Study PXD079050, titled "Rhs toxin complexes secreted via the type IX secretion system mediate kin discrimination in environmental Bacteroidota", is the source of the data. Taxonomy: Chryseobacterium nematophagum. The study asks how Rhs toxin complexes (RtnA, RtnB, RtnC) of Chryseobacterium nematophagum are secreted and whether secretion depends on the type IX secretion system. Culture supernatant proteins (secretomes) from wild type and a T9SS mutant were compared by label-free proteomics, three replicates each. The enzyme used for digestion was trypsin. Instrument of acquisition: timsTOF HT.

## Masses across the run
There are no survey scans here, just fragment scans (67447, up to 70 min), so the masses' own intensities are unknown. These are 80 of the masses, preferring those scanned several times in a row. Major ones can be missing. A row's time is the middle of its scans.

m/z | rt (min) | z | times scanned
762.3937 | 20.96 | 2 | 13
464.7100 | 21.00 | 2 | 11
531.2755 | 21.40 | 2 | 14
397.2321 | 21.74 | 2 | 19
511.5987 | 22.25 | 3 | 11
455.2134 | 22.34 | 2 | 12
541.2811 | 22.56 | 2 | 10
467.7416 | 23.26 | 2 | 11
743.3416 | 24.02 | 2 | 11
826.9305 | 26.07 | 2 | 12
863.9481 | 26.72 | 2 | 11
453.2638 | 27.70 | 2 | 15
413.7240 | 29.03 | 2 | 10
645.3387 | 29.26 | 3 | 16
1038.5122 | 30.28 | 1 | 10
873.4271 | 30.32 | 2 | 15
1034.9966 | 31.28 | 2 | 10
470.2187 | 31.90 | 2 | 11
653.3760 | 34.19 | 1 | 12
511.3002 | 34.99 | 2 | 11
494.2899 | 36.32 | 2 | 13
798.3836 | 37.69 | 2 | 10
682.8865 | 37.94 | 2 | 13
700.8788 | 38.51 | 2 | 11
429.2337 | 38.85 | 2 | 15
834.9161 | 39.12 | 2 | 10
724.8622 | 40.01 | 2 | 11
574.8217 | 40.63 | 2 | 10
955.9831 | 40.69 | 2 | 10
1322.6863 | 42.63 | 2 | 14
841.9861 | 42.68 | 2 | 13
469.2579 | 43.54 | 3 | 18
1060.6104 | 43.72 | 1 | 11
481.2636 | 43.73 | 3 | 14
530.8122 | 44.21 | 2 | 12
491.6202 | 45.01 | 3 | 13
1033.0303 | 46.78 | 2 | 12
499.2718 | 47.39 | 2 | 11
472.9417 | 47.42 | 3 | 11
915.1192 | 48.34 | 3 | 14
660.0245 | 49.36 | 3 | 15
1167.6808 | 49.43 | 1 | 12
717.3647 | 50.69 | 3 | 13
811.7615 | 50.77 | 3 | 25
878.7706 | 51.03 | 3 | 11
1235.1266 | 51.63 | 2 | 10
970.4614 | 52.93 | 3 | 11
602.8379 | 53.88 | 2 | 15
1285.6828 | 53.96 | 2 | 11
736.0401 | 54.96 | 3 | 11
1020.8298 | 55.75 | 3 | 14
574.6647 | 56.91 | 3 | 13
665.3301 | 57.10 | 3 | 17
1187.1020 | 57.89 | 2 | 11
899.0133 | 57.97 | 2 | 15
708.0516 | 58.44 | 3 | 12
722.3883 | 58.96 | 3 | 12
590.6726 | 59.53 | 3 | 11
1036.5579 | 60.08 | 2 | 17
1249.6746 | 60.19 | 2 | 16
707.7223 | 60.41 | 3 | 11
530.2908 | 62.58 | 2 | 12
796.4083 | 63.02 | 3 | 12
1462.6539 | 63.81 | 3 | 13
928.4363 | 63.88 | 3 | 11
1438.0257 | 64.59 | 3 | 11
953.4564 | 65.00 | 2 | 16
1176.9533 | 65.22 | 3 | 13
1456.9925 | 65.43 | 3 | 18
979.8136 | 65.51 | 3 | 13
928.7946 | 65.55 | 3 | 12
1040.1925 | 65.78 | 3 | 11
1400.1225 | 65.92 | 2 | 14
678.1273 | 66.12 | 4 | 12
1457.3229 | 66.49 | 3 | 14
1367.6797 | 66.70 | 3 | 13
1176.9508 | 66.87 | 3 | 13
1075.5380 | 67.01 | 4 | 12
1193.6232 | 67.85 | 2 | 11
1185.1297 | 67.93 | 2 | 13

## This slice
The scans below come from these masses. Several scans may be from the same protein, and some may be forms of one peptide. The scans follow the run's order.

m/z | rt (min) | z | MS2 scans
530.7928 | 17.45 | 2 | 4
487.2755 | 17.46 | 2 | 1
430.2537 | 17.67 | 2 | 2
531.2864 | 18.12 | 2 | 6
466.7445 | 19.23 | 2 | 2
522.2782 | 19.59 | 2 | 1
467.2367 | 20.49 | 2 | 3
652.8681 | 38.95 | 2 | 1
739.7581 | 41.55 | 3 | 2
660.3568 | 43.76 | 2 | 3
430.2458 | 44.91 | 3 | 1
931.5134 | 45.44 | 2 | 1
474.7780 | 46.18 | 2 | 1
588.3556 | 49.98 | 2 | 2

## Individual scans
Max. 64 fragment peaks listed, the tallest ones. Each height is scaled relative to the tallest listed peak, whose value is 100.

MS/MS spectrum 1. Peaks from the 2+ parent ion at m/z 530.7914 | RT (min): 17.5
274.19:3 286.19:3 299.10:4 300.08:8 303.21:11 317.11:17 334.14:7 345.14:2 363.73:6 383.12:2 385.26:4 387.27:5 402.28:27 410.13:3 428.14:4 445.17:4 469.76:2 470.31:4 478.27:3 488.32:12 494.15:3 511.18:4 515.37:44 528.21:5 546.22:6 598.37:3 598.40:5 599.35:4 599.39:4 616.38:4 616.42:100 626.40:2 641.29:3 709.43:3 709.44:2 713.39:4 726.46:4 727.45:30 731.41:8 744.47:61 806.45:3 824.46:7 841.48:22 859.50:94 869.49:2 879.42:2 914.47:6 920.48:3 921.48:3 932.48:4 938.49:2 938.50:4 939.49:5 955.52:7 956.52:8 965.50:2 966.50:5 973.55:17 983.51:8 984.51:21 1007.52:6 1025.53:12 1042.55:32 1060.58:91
Shortlist:
  SNDQTIVRK, near certain, 99%
Fragment assignments:
- 303.21: y2
- 402.28: y3
- 515.37: y4
- 616.42: y5
- 744.47: y6
- 859.50: y7
- 973.55: y8
- 317.11: b3
- 445.17: b4
- 546.22: b5
- 914.47: b8
- 286.19: y2-NH3
- 385.26: y3-NH3
- 598.40: y5-H2O
- 599.39: y5-NH3
- 726.46: y6-H2O
- 727.45: y6-NH3
- 363.73: y6-H2O++
- 956.52: y8-NH3
- 299.10: b3-H2O
- 300.08: b3-NH3
- 428.14: b4-NH3
- 528.21: b5-H2O
- 641.29: b6-H2O
- 1060.58: parent
- 345.14: internal-DQT
- 470.31: internal-TIVR

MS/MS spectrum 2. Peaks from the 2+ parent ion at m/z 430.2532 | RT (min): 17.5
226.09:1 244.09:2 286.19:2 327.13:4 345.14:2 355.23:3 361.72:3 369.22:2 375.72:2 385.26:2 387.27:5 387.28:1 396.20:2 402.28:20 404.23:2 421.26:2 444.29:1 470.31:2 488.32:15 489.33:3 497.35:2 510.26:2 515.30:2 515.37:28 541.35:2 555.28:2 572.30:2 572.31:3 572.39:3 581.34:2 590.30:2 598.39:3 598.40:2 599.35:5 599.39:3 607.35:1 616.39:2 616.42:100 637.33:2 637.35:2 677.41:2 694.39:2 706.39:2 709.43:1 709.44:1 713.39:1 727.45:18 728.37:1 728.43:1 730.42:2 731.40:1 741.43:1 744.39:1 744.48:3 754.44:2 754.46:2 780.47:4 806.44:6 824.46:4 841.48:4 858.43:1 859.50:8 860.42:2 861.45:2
Against scan 1, the neutral mass is about 201.08 Da lighter. The peaks in common include scan 1's y3, y4, y5 and y6. Moved by the same mass: scan 1's b4 to 244.09 (b2 here), b5 to 345.14 (b3 here), b8 to 713.39 (b6 here).
Shortlist:
  DQTIVRK, near certain, 99%
Fragment assignments:
- 402.28: y3
- 515.37: y4
- 616.42: y5
- 744.48: y6
- 244.09: b2
- 345.14: b3
- 713.39: b6
- 286.19: y2-NH3
- 385.26: y3-NH3
- 497.35: y4-H2O
- 598.40: y5-H2O
- 599.39: y5-NH3
- 727.45: y6-NH3
- 226.09: b2-H2O
- 327.13: b3-H2O
- 859.50: parent
- 470.31: internal-TIVR

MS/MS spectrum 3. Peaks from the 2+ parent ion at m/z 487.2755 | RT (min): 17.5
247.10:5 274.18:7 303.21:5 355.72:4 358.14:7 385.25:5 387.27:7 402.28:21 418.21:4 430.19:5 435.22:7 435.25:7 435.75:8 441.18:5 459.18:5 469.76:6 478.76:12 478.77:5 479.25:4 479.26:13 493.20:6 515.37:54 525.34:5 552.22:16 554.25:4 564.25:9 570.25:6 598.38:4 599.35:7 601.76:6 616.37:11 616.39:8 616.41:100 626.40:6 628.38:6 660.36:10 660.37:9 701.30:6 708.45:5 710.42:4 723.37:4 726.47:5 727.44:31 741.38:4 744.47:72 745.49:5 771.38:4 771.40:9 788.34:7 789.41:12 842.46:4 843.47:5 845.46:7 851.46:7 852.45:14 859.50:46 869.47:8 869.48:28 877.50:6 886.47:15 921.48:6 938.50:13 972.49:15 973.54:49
Relative to scan 1, the neutral mass is about 87.03 Da lighter. Shared peaks include that scan's y3, y4, y5, y6 and y7. Moved by the same mass: scan 1's b4 to 358.14 (b3 here), b5 to 459.18 (b4 here).
Shortlist:
  NDQTIVRK, near certain, 99%
Fragment assignments:
- 402.28: y3
- 515.37: y4
- 616.41: y5
- 744.47: y6
- 859.50: y7
- 358.14: b3
- 459.18: b4
- 385.25: y3-NH3
- 726.47: y6-H2O
- 727.44: y6-NH3
- 441.18: b4-H2O
- 554.25: b5-H2O
- 478.76: parent-NH3++
- 973.54: parent
- 479.26: parent-NH3++ isotope

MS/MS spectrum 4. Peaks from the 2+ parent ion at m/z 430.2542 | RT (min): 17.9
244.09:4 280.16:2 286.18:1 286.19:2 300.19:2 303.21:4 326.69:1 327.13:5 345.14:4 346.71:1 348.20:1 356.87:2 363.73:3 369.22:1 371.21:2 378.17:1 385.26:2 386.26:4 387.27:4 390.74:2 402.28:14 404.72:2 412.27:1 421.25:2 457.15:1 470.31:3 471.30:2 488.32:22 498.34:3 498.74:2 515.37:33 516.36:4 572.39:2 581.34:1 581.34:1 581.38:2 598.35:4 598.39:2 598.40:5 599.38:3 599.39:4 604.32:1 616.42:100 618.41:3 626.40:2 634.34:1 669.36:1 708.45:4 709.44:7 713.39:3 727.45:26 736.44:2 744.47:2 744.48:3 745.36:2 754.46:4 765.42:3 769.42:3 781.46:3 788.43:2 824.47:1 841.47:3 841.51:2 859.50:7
The same precursor as scan 2 and at about the same time. Shared peaks include that scan's b2, b3, b6, y3, y4, y5 and y6.
Shortlist:
  DQTIVRK, near certain, 99%
Fragment assignments:
- 303.21: y2
- 402.28: y3
- 515.37: y4
- 616.42: y5
- 744.47: y6
- 244.09: b2
- 345.14: b3
- 713.39: b6
- 286.19: y2-NH3
- 385.26: y3-NH3
- 498.34: y4-NH3
- 598.40: y5-H2O
- 599.38: y5-NH3
- 727.45: y6-NH3
- 363.73: y6-H2O++
- 327.13: b3-H2O
- 348.20: b6-H2O++
- 421.25: parent-H2O++
- 859.50: parent
- 470.31: internal-TIVR

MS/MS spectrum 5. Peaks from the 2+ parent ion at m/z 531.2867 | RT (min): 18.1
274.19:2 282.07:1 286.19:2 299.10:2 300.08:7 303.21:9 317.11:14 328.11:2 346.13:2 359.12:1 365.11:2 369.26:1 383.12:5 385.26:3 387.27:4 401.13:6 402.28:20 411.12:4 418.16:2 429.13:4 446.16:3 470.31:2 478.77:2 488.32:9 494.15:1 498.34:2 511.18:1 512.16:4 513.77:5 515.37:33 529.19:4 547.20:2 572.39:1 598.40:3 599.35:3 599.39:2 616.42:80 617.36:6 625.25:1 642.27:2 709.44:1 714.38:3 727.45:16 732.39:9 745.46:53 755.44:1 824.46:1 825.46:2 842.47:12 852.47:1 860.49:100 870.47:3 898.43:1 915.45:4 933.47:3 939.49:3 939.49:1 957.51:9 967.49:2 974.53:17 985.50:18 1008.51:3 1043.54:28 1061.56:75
Compared with scan 1, the neutral mass is about 0.99 Da heavier. The peaks in common include scan 1's b3, y2, y3, y4 and y5. Moved by the same mass: that scan's b4 to 446.16, b5 to 547.20, b8 to 915.45, y6 to 745.46, y7 to 860.49.
Shortlist:
  SNDQ[Deamidated]TIVRK, near certain, 99%
Fragment assignments:
- 303.21: y2
- 402.28: y3
- 515.37: y4
- 616.42: y5
- 745.46: y6
- 860.49: y7
- 974.53: y8
- 317.11: b3
- 446.16: b4
- 547.20: b5
- 915.45: b8
- 286.19: y2-NH3
- 385.26: y3-NH3
- 498.34: y4-NH3
- 598.40: y5-H2O
- 599.39: y5-NH3
- 727.45: y6-H2O
- 842.47: y7-H2O
- 957.51: y8-NH3
- 478.77: y8-H2O++
- 299.10: b3-H2O
- 300.08: b3-NH3
- 429.13: b4-NH3
- 529.19: b5-H2O
- 642.27: b6-H2O
- 898.43: b8-NH3
- 418.16: a4
- 1061.56: parent
- 328.11: internal-DQ[Deamidated]T-H2O
- 346.13: internal-DQ[Deamidated]T
- 359.12: internal-NDQ[Deamidated]
- 369.26: internal-IVR
- 470.31: internal-TIVR

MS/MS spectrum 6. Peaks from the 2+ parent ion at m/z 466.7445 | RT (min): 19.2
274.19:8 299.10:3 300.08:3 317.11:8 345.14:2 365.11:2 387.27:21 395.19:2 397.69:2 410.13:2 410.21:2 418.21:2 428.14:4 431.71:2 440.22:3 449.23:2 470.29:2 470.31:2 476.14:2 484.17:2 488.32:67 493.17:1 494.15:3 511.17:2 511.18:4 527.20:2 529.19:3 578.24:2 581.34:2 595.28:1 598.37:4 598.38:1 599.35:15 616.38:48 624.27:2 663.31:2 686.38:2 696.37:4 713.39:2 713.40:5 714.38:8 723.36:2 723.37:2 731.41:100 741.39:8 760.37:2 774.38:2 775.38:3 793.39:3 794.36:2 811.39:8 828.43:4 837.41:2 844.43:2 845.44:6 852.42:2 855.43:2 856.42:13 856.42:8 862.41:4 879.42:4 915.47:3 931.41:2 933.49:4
Against scan 1, the neutral mass is about 128.09 Da lighter. Recurring here: that scan's b3. Shifted by that mass: scan 1's y3 to 274.19 (y2 here), y4 to 387.27 (y3 here), y5 to 488.32 (y4 here), y6 to 616.38 (y5 here), y7 to 731.41 (y6 here).
Shortlist:
  SNDQTIVR, near certain, 99%
Fragment assignments:
- 274.19: y2
- 387.27: y3
- 488.32: y4
- 616.38: y5
- 731.41: y6
- 845.44: y7
- 317.11: b3
- 470.31: y4-H2O
- 598.37: y5-H2O
- 599.35: y5-NH3
- 713.39: y6-H2O
- 714.38: y6-NH3
- 828.43: y7-NH3
- 299.10: b3-H2O
- 300.08: b3-NH3
- 428.14: b4-NH3
- 529.19: b5-NH3
- 345.14: internal-DQT

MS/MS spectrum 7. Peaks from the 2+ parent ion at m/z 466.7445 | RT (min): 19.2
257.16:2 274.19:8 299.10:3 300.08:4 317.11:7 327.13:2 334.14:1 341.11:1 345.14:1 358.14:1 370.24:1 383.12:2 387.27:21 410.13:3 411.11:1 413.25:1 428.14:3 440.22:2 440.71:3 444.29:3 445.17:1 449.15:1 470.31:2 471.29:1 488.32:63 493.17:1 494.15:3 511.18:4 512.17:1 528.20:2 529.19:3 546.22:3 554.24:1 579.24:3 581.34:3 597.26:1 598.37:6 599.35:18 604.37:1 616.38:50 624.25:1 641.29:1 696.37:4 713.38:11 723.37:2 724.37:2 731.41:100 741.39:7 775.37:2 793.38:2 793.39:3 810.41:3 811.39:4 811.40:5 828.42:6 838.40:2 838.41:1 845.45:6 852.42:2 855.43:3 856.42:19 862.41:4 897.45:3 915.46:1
Same precursor as scan 6 and at about the same time. Shared peaks include scan 6's b3, y2, y3, y4, y5, y6 and y7.
Shortlist:
  SNDQTIVR, near certain, 99%
Fragment assignments:
- 274.19: y2
- 387.27: y3
- 488.32: y4
- 616.38: y5
- 731.41: y6
- 845.45: y7
- 317.11: b3
- 445.17: b4
- 546.22: b5
- 257.16: y2-NH3
- 370.24: y3-NH3
- 470.31: y4-H2O
- 471.29: y4-NH3
- 598.37: y5-H2O
- 599.35: y5-NH3
- 828.42: y7-NH3
- 299.10: b3-H2O
- 300.08: b3-NH3
- 428.14: b4-NH3
- 528.20: b5-H2O
- 529.19: b5-NH3
- 641.29: b6-H2O
- 327.13: internal-DQT-H2O
- 345.14: internal-DQT
- 358.14: internal-NDQ

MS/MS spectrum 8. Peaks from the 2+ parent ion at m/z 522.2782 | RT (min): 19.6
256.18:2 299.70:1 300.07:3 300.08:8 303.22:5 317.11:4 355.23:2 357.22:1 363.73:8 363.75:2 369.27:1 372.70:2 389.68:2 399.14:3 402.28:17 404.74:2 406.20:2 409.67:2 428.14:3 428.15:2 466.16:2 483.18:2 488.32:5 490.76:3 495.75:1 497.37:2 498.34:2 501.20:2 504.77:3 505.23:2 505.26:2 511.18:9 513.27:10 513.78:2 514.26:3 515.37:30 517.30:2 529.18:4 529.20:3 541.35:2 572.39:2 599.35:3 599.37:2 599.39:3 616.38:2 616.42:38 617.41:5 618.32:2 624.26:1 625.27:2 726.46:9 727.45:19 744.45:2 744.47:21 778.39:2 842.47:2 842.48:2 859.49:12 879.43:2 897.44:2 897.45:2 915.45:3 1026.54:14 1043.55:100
Relative to scan 1, the neutral mass is about 17.03 Da lighter. Recurring here: that scan's y2, y3, y4, y5, y6 and y7. Shifted by that mass: that scan's b3 to 300.08, b4 to 428.14, b5 to 529.18, b8 to 897.44.
Shortlist:
  SN[Ammonia-loss]DQTIVRK, likely, 75%
  other, long shot, 25%
Fragment assignments:
- 303.22: y2
- 402.28: y3
- 515.37: y4
- 616.42: y5
- 744.47: y6
- 859.49: y7
- 300.08: b3
- 428.14: b4
- 529.18: b5
- 897.44: b8
- 498.34: y4-NH3
- 599.39: y5-NH3
- 299.70: y5-H2O++
- 726.46: y6-H2O
- 727.45: y6-NH3
- 363.73: y6-H2O++
- 842.47: y7-NH3
- 511.18: b5-H2O
- 624.26: b6-H2O
- 879.43: b8-H2O
- 501.20: a5
- 513.27: parent-H2O++
- 1043.55: parent
- 256.18: internal-VR

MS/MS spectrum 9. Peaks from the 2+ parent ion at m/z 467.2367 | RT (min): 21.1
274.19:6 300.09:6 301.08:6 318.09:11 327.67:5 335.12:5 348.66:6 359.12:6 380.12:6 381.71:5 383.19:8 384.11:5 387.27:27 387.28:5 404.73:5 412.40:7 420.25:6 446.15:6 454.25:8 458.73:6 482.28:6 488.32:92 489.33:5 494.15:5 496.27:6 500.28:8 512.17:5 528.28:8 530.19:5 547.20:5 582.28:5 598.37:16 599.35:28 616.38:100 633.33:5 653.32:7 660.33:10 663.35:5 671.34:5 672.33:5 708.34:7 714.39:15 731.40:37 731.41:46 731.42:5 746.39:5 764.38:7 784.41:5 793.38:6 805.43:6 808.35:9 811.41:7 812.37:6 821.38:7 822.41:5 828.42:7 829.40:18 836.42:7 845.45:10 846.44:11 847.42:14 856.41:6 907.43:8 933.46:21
Against scan 6, this peptide measures about 0.98 Da heavier. Recurring here: scan 6's y2, y3, y4, y5 and y6. Moved by the same mass: scan 6's b3 to 318.09, y7 to 846.44.
Shortlist:
  SN[Deamidated]DQTIVR, near certain, 98%
Fragment assignments:
- 274.19: y2
- 387.27: y3
- 488.32: y4
- 616.38: y5
- 731.41: y6
- 846.44: y7
- 318.09: b3
- 446.15: b4
- 547.20: b5
- 598.37: y5-H2O
- 599.35: y5-NH3
- 714.39: y6-NH3
- 828.42: y7-H2O
- 829.40: y7-NH3
- 300.09: b3-H2O
- 458.73: parent-NH3++
- 933.46: parent
- 359.12: internal-N[Deamidated]DQ

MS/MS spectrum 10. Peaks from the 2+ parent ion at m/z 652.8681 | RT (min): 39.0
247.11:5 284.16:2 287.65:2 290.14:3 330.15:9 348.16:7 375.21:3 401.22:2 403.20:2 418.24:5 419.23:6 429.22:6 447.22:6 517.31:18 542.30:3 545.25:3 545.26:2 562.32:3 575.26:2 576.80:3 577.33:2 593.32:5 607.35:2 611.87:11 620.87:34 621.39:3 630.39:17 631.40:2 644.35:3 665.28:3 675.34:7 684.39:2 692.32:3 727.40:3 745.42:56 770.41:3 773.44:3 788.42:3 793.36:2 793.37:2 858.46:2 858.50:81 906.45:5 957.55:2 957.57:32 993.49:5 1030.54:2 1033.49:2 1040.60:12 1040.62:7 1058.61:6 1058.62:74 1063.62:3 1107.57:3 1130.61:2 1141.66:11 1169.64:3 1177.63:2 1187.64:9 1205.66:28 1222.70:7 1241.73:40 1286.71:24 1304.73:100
Shortlist:
  VM[Oxidation]TVLDIVKDR, near certain, 99%
Fragment assignments:
- 418.24: y3
- 517.31: y4
- 630.39: y5
- 745.42: y6
- 858.50: y7
- 957.57: y8
- 1058.62: y9
- 1205.66: y10
- 247.11: b2
- 348.16: b3
- 447.22: b4
- 675.34: b6
- 788.42: b7
- 1130.61: b10
- 401.22: y3-NH3
- 727.40: y6-H2O
- 1040.62: y9-H2O
- 1141.66: y10-CH4SO
- 1187.64: y10-H2O
- 284.16: b3-CH4SO
- 330.15: b3-H2O
- 429.22: b4-H2O
- 542.30: b5-H2O
- 770.41: b7-H2O
- 419.23: a4
- 620.87: parent-CH4SO++
- 644.35: parent-NH3++
- 1304.73: parent

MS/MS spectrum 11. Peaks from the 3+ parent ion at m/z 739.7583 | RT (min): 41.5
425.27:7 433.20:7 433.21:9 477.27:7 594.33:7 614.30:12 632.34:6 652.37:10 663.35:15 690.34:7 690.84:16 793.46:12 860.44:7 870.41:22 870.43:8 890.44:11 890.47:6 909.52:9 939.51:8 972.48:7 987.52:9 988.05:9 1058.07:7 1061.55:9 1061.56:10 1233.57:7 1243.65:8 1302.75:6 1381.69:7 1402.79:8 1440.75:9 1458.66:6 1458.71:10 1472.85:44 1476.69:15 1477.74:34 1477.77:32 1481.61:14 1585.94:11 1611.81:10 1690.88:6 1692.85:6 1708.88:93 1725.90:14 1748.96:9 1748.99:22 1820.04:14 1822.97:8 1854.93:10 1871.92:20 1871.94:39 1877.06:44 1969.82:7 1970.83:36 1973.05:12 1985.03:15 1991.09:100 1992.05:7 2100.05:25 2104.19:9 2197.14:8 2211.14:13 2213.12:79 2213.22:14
Shortlist:
  LINGAYIGILKSNDQ[Deamidated]TIVRK, toss-up, 50%
  LINGAYIGILKSN[Deamidated]DQTIVRK, long shot, 15%
  other, long shot, 35%
Fragment assignments (top candidate):
- 1061.56: y9
- 1302.75: y11
- 1472.85: y13
- 1585.94: y14
- 793.46: y14++
- 1748.99: y15
- 1820.04: y16
- 1877.06: y17
- 1991.09: y18
- 2104.19: y19
- 632.34: b6
- 1973.05: y18-H2O
- 987.52: y18-NH3++

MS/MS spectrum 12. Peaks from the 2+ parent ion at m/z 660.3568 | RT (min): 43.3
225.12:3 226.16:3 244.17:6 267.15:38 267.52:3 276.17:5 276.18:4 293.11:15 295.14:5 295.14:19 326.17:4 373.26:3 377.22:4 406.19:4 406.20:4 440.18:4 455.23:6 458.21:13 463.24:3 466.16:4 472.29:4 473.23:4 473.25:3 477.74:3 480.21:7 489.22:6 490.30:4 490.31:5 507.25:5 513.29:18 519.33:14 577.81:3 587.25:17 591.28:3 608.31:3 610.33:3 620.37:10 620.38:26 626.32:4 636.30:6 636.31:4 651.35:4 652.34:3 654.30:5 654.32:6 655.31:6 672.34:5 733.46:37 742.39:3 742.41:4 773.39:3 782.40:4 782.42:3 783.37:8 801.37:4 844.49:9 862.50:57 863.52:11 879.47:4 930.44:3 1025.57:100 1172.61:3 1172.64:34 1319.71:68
Shortlist:
  FFYELTFKPK, near certain, 99%
Fragment assignments:
- 244.17: y2
- 519.33: y4
- 620.38: y5
- 733.46: y6
- 862.50: y7
- 1025.57: y8
- 513.29: y8++
- 1172.64: y9
- 295.14: b2
- 458.21: b3
- 587.25: b4
- 801.37: b6
- 226.16: y2-H2O
- 844.49: y7-H2O
- 577.81: y9-H2O++
- 783.37: b6-H2O
- 930.44: b7-H2O
- 267.15: a2
- 651.35: parent-H2O++
- 1319.71: parent
- 276.17: internal-FK
- 293.11: internal-YE
- 406.19: internal-YEL
- 440.18: internal-FYE
- 490.30: internal-LTFK
- 507.25: internal-YELT

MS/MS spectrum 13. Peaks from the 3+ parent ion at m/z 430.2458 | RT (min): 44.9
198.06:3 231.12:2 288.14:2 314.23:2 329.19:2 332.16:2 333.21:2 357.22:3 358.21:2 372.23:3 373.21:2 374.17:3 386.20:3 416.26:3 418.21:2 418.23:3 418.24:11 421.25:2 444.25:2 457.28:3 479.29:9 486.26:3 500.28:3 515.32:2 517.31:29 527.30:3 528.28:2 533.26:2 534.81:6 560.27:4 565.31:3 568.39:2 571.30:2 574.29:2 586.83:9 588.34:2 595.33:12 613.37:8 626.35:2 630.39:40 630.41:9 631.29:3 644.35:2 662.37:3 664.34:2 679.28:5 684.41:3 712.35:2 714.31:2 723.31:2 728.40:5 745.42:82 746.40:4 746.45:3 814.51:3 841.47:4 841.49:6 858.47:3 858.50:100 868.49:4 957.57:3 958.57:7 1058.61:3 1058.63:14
Against scan 10, this peptide measures about 16.01 Da lighter. The peaks in common include scan 10's y3, y4, y5, y6, y7, y8 and y9. Moved by the same mass: that scan's b3 to 332.16.
Shortlist:
  VMTVLDIVKDR, near certain, 99%
Fragment assignments:
- 418.24: y3
- 517.31: y4
- 630.39: y5
- 745.42: y6
- 373.21: y6++
- 858.50: y7
- 957.57: y8
- 479.29: y8++
- 1058.63: y9
- 595.33: y10++
- 231.12: b2
- 332.16: b3
- 500.28: y4-NH3
- 613.37: y5-NH3
- 728.40: y6-NH3
- 841.47: y7-NH3

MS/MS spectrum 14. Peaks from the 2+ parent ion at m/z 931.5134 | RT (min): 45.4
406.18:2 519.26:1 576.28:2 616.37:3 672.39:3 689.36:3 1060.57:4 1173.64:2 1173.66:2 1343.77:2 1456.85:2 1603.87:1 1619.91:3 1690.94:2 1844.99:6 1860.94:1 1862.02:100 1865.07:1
Shortlist:
  NGAYIGILKSNDQTIVR, near certain, 99%
Fragment assignments:
- 616.37: y5
- 1060.57: y9
- 1173.66: y10
- 1343.77: y12
- 672.39: y12++
- 1456.85: y13
- 1619.91: y14
- 1690.94: y15
- 406.18: b4
- 519.26: b5
- 576.28: b6
- 689.36: b7
- 1862.02: parent

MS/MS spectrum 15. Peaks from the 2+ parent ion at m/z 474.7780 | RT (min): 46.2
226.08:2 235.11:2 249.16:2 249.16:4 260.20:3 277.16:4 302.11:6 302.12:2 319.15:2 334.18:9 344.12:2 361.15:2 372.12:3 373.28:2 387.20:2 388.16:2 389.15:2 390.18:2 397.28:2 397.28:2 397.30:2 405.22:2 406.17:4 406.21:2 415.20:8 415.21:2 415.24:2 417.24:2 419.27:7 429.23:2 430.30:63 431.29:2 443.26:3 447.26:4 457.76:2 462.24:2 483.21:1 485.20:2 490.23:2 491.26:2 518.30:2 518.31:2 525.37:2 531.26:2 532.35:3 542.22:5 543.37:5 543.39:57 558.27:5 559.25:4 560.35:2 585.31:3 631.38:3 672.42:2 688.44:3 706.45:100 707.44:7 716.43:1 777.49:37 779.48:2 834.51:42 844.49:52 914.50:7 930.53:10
Against scan 14, the neutral mass is about 913.47 Da lighter. Shared peaks include scan 14's b4. Shifted by that mass: that scan's y10 to 260.20 (y2 here), y12 to 430.30 (y4 here), y13 to 543.39 (y5 here), y14 to 706.45 (y6 here).
Shortlist:
  NGAYIGILK, near certain, 99%
Fragment assignments:
- 260.20: y2
- 373.28: y3
- 430.30: y4
- 543.39: y5
- 706.45: y6
- 777.49: y7
- 834.51: y8
- 406.17: b4
- 388.16: b4-H2O
- 389.15: b4-NH3
- 558.27: b6-H2O
- 559.25: b6-NH3
- 235.11: internal-AY
- 249.16: internal-YI-CO
- 277.16: internal-YI
- 334.18: internal-YIG
- 397.28: internal-IGIL
- 447.26: internal-YIGI

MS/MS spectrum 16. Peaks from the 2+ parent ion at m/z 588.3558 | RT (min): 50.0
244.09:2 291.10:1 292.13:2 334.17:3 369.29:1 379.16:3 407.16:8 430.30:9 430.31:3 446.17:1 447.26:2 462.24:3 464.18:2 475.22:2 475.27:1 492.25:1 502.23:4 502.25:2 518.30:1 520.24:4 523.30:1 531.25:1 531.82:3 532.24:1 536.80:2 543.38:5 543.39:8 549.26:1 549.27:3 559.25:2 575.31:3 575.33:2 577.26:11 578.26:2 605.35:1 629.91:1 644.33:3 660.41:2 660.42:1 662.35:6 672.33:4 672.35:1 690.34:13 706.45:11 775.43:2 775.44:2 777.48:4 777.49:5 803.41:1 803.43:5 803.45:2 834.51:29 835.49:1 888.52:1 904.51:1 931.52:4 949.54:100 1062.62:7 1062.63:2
Against scan 15, the neutral mass is about 227.16 Da heavier. The peaks in common include that scan's y4, y5, y6, y7 and y8.
Shortlist:
  LIN[Deamidated]GAYIGILK, near certain, 99%
Fragment assignments:
- 430.30: y4
- 543.38: y5
- 706.45: y6
- 777.49: y7
- 834.51: y8
- 949.54: y9
- 475.27: y9++
- 1062.62: y10
- 531.82: y10++
- 803.43: b8
- 523.30: y10-NH3++
- 775.44: a8
- 244.09: internal-N[Deamidated]GA
- 292.13: internal-GAY
- 334.17: internal-YIG
- 407.16: internal-N[Deamidated]GAY
- 447.26: internal-YIGI

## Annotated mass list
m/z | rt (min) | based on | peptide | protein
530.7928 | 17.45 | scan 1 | SNDQTIVRK | T9SS C-terminal target domain-containing protein (A0A3M7LF37)
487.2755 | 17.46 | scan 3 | NDQTIVRK | T9SS C-terminal target domain-containing protein (A0A3M7LF37)
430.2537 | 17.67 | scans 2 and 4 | DQTIVRK | T9SS C-terminal target domain-containing protein (A0A3M7LF37)
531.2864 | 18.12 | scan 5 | SNDQ[Deamidated]TIVRK | T9SS C-terminal target domain-containing protein (A0A3M7LF37)
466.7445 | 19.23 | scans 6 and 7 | SNDQTIVR | T9SS C-terminal target domain-containing protein (A0A3M7LF37)
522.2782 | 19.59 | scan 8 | SN[Ammonia-loss]DQTIVRK (uncertain) | T9SS C-terminal target domain-containing protein (A0A3M7LF37), if the peptide is right
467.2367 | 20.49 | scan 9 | SN[Deamidated]DQTIVR | T9SS C-terminal target domain-containing protein (A0A3M7LF37)
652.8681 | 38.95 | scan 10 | VM[Oxidation]TVLDIVKDR | GLPGLI family protein (A0A3M7LDD4)
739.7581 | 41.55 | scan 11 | LINGAYIGILKSNDQ[Deamidated]TIVRK (uncertain) | T9SS C-terminal target domain-containing protein (A0A3M7LF37), if the peptide is right
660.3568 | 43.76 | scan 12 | FFYELTFKPK | GLPGLI family protein (A0A3M7LDD4)
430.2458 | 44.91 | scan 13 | VMTVLDIVKDR | GLPGLI family protein (A0A3M7LDD4)
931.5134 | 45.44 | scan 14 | NGAYIGILKSNDQTIVR | T9SS C-terminal target domain-containing protein (A0A3M7LF37)
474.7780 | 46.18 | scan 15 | NGAYIGILK | T9SS C-terminal target domain-containing protein (A0A3M7LF37)
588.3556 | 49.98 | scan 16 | LIN[Deamidated]GAYIGILK | T9SS C-terminal target domain-containing protein (A0A3M7LF37)

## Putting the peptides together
- Scans 1, 2, 3, 4, 5, 6, 7, 9, 14, 15 and 16: 7 peptides of T9SS C-terminal target domain-containing protein (D1632_10965, A0A3M7LF37). These scans cover residues 369-388 of its 393 residues. Scans 8 and 11 may belong here too.
- Scans 10, 12 and 13: 2 peptides of GLPGLI family protein (D1632_01950, A0A3M7LDD4). These scans cover residues 30-39 and 48-58 of its 298 residues.